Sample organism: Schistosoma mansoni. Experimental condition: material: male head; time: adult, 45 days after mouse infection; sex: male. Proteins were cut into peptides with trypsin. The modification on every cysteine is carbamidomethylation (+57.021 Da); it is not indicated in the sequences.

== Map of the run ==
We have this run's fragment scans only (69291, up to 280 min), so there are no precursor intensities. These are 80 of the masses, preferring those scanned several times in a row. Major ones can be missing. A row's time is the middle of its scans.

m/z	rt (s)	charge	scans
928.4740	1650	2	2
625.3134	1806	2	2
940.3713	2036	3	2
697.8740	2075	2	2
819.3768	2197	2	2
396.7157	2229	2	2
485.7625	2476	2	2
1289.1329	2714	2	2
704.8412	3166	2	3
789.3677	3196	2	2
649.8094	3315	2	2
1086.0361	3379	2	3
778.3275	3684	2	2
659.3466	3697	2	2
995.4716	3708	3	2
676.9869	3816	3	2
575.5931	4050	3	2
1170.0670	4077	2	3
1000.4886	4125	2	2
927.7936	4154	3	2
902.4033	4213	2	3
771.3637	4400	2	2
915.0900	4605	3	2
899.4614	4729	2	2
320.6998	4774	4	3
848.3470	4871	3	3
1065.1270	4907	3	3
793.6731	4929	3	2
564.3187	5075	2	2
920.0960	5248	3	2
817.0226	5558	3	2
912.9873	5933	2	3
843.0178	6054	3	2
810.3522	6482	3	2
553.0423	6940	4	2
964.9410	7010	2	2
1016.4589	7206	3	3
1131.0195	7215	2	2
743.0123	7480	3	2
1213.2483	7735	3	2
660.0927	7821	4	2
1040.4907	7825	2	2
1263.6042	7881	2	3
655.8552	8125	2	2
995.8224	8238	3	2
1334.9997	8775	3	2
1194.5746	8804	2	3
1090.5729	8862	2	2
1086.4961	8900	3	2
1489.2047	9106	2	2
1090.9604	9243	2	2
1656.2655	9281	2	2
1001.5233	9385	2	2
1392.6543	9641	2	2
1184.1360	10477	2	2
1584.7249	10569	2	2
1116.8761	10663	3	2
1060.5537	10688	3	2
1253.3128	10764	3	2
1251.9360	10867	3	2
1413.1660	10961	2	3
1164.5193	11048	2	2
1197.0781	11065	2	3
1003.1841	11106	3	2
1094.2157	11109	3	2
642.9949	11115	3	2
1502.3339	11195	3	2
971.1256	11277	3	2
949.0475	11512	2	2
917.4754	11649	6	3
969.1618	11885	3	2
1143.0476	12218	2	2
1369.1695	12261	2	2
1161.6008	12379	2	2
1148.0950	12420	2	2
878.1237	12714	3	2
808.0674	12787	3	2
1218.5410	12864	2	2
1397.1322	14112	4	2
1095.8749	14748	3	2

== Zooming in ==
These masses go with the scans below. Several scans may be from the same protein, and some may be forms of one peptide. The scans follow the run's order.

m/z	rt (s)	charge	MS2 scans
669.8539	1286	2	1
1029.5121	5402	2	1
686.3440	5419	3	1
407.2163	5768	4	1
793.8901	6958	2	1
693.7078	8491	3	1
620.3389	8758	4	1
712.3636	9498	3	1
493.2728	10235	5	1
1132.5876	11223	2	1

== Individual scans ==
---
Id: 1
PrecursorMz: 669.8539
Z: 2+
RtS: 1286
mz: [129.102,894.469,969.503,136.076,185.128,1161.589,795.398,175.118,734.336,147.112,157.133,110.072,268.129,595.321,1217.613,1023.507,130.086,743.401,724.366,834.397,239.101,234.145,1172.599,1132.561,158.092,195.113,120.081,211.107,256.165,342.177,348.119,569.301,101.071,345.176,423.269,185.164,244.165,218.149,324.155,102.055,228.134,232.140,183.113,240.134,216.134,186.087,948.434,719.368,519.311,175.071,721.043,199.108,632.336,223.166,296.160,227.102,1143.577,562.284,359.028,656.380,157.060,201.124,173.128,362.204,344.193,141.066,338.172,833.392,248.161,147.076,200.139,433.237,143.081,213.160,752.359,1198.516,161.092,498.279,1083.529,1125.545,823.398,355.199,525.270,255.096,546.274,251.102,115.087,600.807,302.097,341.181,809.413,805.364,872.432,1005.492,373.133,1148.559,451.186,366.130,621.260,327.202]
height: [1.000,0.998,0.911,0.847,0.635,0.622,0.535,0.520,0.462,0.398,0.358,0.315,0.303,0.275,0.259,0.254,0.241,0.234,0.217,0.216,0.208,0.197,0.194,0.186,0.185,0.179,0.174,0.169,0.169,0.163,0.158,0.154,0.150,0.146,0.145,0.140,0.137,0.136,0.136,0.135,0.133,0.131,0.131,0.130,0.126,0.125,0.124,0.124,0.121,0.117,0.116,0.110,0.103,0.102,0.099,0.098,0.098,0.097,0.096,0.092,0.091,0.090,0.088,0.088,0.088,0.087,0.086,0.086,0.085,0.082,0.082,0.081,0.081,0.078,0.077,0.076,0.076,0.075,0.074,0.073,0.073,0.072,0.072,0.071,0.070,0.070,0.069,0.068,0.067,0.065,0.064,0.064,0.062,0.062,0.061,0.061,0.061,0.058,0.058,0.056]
Possible peptides:
1. LAANPESHSTLAK | almost certain
Annotated peaks:
102.055,imm E
110.072,imm H
129.102,y1-H2O
130.086,y1-NH3
147.112,y1
157.133,a2
185.128,b2
200.139,y2-H2O
201.124,y2-NH3
218.149,y2
256.165,b3
519.311,y5
656.380,y6
743.401,y7
872.432,y8
969.503,y9
1083.529,y10

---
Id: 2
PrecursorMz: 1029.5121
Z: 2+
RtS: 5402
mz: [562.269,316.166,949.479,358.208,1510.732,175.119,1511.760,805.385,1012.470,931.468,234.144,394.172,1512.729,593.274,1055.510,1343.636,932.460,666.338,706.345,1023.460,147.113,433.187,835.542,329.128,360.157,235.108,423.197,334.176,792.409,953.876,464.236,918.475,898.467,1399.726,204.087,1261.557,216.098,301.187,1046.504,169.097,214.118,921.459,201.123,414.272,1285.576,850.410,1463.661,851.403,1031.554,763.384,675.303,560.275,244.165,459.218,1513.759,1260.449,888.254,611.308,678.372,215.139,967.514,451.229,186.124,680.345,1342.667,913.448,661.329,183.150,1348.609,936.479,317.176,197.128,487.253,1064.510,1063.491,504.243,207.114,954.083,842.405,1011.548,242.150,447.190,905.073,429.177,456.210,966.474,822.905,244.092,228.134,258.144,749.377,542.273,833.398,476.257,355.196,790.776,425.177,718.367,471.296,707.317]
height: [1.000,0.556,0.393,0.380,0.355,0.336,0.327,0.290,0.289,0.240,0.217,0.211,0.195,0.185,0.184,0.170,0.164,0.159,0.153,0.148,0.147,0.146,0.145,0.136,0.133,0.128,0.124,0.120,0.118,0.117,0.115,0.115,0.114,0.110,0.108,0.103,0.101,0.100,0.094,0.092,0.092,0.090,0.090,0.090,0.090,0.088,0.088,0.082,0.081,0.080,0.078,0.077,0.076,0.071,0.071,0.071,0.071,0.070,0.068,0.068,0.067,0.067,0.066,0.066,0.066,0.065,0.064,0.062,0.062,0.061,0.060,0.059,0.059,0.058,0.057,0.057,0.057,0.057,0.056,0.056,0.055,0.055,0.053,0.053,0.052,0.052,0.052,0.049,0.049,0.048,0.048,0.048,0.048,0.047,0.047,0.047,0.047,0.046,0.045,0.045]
Possible peptides:
1. FSVVNPATGEHLGSVPACSK at M+1 | almost certain
Annotated peaks:
147.113,y1
207.114,a2
234.144,y2
235.108,b2
258.144,LGS internal
316.166,b3-H2O
329.128,PAC internal
334.176,b3
355.196,SVPA internal
394.172,y3
425.177,TGEH internal
456.210,PATGE internal
562.269,y5
661.329,y6
805.385,y8
918.475,y9
1055.510,y10
1342.667,y13
1510.732,y15

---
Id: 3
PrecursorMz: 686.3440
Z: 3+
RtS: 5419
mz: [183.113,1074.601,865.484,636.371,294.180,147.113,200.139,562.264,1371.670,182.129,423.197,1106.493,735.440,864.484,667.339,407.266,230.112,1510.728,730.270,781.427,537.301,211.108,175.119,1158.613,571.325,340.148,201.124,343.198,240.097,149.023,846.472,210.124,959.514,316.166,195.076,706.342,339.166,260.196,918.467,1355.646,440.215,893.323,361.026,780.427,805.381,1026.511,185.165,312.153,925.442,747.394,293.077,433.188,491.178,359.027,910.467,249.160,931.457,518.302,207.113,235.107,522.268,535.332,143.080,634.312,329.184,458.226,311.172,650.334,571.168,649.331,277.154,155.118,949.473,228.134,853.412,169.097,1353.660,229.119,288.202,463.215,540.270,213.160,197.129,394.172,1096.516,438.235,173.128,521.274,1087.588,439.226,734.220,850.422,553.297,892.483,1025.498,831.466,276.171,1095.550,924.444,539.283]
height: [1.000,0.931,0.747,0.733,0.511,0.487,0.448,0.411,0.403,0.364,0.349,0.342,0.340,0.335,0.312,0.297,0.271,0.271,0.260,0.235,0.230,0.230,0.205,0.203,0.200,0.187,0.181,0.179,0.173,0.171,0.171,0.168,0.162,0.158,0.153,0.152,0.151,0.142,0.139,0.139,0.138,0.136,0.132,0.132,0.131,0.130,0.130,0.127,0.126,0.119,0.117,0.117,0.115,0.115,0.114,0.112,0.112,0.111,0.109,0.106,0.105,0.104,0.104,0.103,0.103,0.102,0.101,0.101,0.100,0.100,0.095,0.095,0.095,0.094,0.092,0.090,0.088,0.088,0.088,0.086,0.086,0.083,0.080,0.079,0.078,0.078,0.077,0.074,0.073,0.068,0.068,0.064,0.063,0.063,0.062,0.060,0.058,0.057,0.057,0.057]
Possible peptides:
1. FSVVNPATGEHLGSVPACSK | highly likely
Annotated peaks:
147.113,y1
207.113,a2
235.107,b2
316.166,b3-H2O
394.172,y3
562.264,y5
805.381,y8
853.412,y17-H2O(2+)
918.467,y9
1510.728,y15

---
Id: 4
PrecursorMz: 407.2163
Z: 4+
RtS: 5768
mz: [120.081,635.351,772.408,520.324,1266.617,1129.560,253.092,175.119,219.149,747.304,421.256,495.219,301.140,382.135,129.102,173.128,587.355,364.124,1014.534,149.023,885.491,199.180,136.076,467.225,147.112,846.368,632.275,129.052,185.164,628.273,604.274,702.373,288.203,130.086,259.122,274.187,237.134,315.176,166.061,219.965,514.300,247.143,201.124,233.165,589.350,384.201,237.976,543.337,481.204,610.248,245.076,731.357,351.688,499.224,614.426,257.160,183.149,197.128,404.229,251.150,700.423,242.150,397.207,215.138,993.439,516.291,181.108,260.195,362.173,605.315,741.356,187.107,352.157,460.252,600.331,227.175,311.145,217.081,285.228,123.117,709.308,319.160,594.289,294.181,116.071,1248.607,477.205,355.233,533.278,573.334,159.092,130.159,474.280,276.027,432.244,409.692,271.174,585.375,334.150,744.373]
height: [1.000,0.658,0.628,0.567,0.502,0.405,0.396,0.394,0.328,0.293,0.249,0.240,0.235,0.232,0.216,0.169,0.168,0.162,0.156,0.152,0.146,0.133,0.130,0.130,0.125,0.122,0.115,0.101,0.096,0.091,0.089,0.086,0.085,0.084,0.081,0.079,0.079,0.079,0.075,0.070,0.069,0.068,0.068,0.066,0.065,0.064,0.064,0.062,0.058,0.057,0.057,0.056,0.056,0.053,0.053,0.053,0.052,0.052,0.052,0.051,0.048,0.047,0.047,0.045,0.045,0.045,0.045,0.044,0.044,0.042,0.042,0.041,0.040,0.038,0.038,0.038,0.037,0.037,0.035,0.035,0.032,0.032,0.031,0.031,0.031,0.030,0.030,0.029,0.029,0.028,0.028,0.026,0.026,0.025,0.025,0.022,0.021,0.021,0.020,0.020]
Possible peptides:
1. IFVHDEIHDVFVR | almost certain
Annotated peaks:
120.081,imm F
175.119,y1
217.081,DE-CO internal
219.149,FV-CO internal
233.165,a2
237.134,VH internal
245.076,DE internal
247.143,FV internal
251.150,IH internal
253.092,HD internal
257.160,y2-NH3
274.187,y2
362.173,b6-H2O(2+)
364.124,HDE-H2O internal
382.135,HDE internal
384.201,FVH internal
404.229,y3-NH3
421.256,y3
481.204,VHDE internal
495.219,HDEI internal
520.324,y4
594.289,b10-H2O(2+)
635.351,y5
741.356,b6
772.408,y6
885.491,y7
1014.534,y8
1129.560,y9
1248.607,y10-H2O
1266.617,y10

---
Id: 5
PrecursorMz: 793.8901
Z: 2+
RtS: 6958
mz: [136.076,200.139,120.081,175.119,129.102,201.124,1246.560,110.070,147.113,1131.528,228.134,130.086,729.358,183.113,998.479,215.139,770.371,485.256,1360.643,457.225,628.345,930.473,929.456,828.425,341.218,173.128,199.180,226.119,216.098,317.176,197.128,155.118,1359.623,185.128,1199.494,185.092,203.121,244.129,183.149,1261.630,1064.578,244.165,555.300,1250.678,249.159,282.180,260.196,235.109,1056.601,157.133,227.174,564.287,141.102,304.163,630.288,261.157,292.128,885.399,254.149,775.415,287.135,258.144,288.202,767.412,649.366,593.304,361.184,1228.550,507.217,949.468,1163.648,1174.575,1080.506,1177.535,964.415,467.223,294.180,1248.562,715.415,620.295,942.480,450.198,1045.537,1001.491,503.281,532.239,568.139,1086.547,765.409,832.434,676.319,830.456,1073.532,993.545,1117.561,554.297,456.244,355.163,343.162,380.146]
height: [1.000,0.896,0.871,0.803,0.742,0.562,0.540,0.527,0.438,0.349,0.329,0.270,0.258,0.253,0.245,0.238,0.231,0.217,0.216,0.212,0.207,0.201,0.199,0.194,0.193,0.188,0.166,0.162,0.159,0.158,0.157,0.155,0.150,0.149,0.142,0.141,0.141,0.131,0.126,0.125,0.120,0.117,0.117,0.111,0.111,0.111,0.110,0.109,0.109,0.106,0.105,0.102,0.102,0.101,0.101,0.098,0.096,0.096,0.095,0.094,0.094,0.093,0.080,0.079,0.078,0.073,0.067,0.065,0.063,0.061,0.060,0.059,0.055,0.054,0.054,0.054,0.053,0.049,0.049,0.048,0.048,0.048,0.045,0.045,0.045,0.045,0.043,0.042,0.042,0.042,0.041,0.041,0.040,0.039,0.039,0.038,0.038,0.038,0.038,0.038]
Possible peptides:
1. NLLDSDTVVYYER | almost certain
Annotated peaks:
136.076,imm Y
175.119,y1
200.139,a2
228.134,b2
287.135,y2-NH3
304.163,y2
341.218,b3
450.198,y3-NH3
456.244,b4
467.223,y3
630.288,y4
729.358,y5
828.425,y6
1131.528,y9
1228.550,y10-H2O
1246.560,y10

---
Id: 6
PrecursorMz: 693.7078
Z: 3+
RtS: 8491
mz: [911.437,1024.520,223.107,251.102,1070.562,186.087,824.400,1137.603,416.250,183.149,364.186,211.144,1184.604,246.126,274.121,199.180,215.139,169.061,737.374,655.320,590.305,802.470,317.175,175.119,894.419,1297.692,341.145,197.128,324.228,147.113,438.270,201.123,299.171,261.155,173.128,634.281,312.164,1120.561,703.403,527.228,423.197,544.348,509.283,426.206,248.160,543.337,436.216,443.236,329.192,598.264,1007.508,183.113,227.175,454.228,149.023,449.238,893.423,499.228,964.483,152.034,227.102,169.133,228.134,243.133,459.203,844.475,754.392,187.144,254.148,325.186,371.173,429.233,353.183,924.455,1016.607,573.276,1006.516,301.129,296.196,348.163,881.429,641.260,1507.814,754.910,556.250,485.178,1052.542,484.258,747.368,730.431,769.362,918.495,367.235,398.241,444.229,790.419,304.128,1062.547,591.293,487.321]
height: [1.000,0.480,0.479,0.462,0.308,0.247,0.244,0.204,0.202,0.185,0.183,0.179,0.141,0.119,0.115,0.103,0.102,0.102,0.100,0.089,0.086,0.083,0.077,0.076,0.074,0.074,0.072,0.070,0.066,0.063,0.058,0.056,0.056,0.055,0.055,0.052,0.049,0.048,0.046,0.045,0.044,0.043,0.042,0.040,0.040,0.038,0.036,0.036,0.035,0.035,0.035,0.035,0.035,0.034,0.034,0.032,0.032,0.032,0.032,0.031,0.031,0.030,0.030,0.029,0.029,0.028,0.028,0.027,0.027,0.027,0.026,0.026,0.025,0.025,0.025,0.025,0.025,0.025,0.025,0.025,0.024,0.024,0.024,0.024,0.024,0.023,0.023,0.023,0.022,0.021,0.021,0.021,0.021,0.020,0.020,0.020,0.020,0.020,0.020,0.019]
Possible peptides:
1. GQICLPIINPENWKPATK | almost certain
Annotated peaks:
147.113,y1
169.061,b2-NH3
186.087,b2
248.160,y2
299.171,b3
398.241,y4-H2O
416.250,y4
459.203,b4
544.348,y5
730.431,y6
844.475,y7
1052.542,y9-H2O
1070.562,y9
1184.604,y10
1297.692,y11
1507.814,y13

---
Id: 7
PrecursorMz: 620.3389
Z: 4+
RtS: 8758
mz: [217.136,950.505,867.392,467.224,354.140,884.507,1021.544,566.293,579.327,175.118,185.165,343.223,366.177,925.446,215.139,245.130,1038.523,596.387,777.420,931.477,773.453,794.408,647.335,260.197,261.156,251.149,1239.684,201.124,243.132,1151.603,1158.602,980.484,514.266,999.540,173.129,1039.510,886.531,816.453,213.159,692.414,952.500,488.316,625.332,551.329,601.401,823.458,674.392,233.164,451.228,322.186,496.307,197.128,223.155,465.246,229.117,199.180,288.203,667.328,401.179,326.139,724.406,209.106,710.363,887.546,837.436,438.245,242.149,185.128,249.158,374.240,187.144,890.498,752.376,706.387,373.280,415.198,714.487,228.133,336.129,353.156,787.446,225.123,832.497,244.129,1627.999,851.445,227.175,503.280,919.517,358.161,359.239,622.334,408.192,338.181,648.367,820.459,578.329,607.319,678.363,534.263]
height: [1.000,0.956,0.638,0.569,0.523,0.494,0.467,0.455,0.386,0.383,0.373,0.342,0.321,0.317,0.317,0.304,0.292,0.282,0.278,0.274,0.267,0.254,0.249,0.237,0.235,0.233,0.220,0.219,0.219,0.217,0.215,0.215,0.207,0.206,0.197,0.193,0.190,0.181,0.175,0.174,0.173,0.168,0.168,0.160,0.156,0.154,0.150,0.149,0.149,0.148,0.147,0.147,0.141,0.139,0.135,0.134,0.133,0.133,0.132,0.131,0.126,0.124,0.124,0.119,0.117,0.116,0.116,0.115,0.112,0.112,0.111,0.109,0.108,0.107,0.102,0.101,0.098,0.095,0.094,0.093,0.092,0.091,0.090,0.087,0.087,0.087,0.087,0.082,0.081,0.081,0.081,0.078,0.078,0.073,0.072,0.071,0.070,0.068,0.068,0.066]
Possible peptides:
1. VEHVIQALVAM(+15.99)LHAPEVEHALR | almost certain
Annotated peaks:
175.118,y1
201.124,a2
229.117,b2
288.203,y2
322.186,LHA internal
338.181,a3
358.161,EVE internal
359.239,y3
366.177,b3
451.228,EHAL internal
465.246,b4
496.307,y4
578.329,b5
625.332,y5
706.387,b6
724.406,y6
777.420,b7
851.445,y15(2+)
890.498,b8
950.505,y8
1021.544,y9
1158.602,y10

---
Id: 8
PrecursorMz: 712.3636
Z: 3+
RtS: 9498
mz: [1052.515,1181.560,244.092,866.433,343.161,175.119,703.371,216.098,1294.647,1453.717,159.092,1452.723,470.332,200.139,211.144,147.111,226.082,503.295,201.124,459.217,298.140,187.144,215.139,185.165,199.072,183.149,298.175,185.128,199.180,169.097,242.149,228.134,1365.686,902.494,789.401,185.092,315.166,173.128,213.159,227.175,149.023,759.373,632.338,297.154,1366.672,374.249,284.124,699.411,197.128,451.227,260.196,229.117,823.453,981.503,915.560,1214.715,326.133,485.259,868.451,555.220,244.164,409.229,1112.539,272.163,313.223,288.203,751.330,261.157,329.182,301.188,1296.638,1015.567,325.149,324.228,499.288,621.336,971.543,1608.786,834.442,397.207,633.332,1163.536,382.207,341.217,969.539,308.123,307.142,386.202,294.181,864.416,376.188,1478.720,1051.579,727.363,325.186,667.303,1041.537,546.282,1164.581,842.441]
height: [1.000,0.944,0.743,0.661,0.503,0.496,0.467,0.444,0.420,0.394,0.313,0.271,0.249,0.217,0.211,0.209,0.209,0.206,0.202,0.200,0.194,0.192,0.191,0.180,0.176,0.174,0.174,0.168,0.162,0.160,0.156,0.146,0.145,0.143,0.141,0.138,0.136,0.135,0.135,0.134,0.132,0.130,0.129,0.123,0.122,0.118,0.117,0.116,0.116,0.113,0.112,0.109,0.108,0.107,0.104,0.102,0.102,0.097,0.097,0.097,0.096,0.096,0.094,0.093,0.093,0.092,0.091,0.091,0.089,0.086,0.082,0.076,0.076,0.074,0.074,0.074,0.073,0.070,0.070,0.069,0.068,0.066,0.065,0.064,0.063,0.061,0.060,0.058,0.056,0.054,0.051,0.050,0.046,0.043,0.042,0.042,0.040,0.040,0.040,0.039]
Possible peptides:
1. NEVLAGVSALEWYAEEAKR | almost certain
Annotated peaks:
159.092,imm W
175.119,y1
185.128,LA internal
185.165,VL-CO internal
200.139,AK internal
201.124,EV-CO internal
213.159,VL internal
216.098,a2
226.082,b2-H2O
228.134,AGV internal
229.117,EV internal
242.149,LAG internal
244.092,b2
315.166,a3
325.149,b3-H2O
326.133,b3-NH3
329.182,EAK internal
341.217,VLAG internal
343.161,b3
374.249,y3
503.295,y4
632.338,y5
703.371,y6
866.433,y7
1052.515,y8
1163.536,y9-H2O
1181.560,y9
1294.647,y10
1365.686,y11
1452.723,y12
1453.717,y12 M+1
1608.786,y14

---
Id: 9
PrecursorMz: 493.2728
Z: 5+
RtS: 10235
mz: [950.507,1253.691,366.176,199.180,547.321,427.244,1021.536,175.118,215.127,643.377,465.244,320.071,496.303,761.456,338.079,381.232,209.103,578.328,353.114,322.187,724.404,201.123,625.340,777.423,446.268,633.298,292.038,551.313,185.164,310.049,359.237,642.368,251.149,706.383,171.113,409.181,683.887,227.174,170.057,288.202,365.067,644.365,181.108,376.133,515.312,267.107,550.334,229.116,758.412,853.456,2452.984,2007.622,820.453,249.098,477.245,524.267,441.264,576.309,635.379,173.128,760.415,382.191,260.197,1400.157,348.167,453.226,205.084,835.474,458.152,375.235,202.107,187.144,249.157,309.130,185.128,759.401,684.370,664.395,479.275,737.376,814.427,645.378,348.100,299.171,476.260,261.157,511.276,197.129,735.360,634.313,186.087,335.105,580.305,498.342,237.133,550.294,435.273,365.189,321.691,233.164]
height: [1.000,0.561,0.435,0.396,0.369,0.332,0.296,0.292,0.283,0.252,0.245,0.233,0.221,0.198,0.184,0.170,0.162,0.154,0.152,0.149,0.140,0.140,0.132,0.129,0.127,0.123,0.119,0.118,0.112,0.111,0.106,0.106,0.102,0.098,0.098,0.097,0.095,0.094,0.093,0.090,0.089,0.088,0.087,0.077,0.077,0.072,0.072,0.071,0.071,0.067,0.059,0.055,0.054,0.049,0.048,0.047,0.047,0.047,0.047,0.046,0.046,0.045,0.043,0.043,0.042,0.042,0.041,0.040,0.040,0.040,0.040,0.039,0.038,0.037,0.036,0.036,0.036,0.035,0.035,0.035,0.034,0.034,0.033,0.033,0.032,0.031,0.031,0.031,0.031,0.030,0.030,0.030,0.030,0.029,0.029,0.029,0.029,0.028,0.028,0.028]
Compared with scan 7, the neutral mass is about 16.00 Da lighter. Recurring here: that scan's y1, y2, y3, y4, y5, y6, y8 and y9.
Possible peptides:
1. VEHVIQALVAMLHAPEVEHALR | almost certain
Annotated peaks:
171.113,VA internal
175.118,y1
181.108,HA-CO internal
185.128,AL internal
201.123,a2
209.103,HA internal
229.116,b2
237.133,HV internal
249.098,EH-H2O internal
251.149,LH internal
267.107,EH internal
288.202,y2
322.187,LHA internal
348.167,b3-H2O
359.237,y3
366.176,b3
382.191,MLH internal
453.226,AMLH internal
465.244,b4
479.275,y4-NH3
496.303,y4
511.276,y9(2+)
550.334,a5
578.328,b5
580.305,b16(3+)
625.340,y5
644.365,b12-NH3(2+)
706.383,b6
724.404,y6
737.376,y13(2+)
759.401,b7-H2O
777.423,b7
853.456,y7
950.507,y8
1021.536,y9
1253.691,y11-H2O

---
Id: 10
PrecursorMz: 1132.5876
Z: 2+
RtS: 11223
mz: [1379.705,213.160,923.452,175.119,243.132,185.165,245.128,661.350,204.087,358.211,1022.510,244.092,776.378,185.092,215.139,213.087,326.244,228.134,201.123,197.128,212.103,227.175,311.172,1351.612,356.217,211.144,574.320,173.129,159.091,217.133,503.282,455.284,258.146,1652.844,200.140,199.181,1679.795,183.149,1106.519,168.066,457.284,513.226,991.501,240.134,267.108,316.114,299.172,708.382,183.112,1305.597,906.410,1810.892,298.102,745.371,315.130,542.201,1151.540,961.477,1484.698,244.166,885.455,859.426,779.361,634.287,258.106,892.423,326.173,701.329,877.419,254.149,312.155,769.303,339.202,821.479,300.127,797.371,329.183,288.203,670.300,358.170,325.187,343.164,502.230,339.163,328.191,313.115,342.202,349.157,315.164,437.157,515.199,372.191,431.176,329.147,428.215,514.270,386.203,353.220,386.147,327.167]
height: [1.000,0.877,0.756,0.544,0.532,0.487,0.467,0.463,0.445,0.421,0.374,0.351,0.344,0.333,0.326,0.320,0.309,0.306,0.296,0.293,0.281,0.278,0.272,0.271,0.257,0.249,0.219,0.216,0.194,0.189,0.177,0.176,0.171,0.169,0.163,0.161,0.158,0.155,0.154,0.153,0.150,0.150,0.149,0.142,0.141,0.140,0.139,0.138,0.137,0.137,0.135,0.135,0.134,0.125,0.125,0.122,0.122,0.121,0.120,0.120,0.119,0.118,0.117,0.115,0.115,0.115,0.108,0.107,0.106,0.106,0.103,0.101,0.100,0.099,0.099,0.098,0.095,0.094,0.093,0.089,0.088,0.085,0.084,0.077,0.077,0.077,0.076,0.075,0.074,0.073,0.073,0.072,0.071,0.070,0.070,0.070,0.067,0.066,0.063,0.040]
Possible peptides:
1. VLLEMGGNAPFIVFDSANIEK | almost certain
Annotated peaks:
185.165,a2
213.160,b2
258.146,y2-H2O
299.172,ANI internal
326.244,b3
356.217,LLE internal
358.211,PFI internal
386.203,SANI internal
428.215,ANIE internal
455.284,b4
457.284,PFIV internal
503.282,y4
574.320,y5
661.350,y6
776.378,y7
885.455,b9
906.410,y8-NH3
923.452,y8
1022.510,y9
1379.705,y12

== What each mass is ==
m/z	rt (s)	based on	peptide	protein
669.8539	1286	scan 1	LAANPESHSTLAK	Agenet-like domain-containing protein (A0A3Q0KGB7)
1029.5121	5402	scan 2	FSVVNPATGEHLGSVPACSK at M+1	Putative succinate semialdehyde dehydrogenase (A0A3Q0KRE5)
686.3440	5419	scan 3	FSVVNPATGEHLGSVPACSK	Putative succinate semialdehyde dehydrogenase (A0A3Q0KRE5)
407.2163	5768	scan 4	IFVHDEIHDVFVR	Putative succinate semialdehyde dehydrogenase (A0A3Q0KRE5)
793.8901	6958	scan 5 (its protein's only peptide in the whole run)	NLLDSDTVVYYER	START domain-containing protein (A0A3Q0KTZ3) (rests on one peptide)
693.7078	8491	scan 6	GQICLPIINPENWKPATK	E2 ubiquitin-conjugating enzyme (G4LXI7)
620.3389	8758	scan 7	VEHVIQALVAM(+15.99)LHAPEVEHALR	E2 ubiquitin-conjugating enzyme (G4LXI7)
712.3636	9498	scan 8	NEVLAGVSALEWYAEEAKR	Putative succinate semialdehyde dehydrogenase (A0A3Q0KRE5)
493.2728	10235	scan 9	VEHVIQALVAMLHAPEVEHALR	E2 ubiquitin-conjugating enzyme (G4LXI7)
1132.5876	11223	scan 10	VLLEMGGNAPFIVFDSANIEK	Putative succinate semialdehyde dehydrogenase (A0A3Q0KRE5)

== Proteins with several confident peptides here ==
- Scans 2, 3, 4, 8 and 10: 4 peptides of Putative succinate semialdehyde dehydrogenase (A0A3Q0KRE5). These scans cover residues 65-84, 144-162, 296-316 and 339-351 of its 539 residues.
- Scans 6, 7 and 9: 2 peptides of E2 ubiquitin-conjugating enzyme (G4LXI7). These scans cover residues 85-124 of its 156 residues.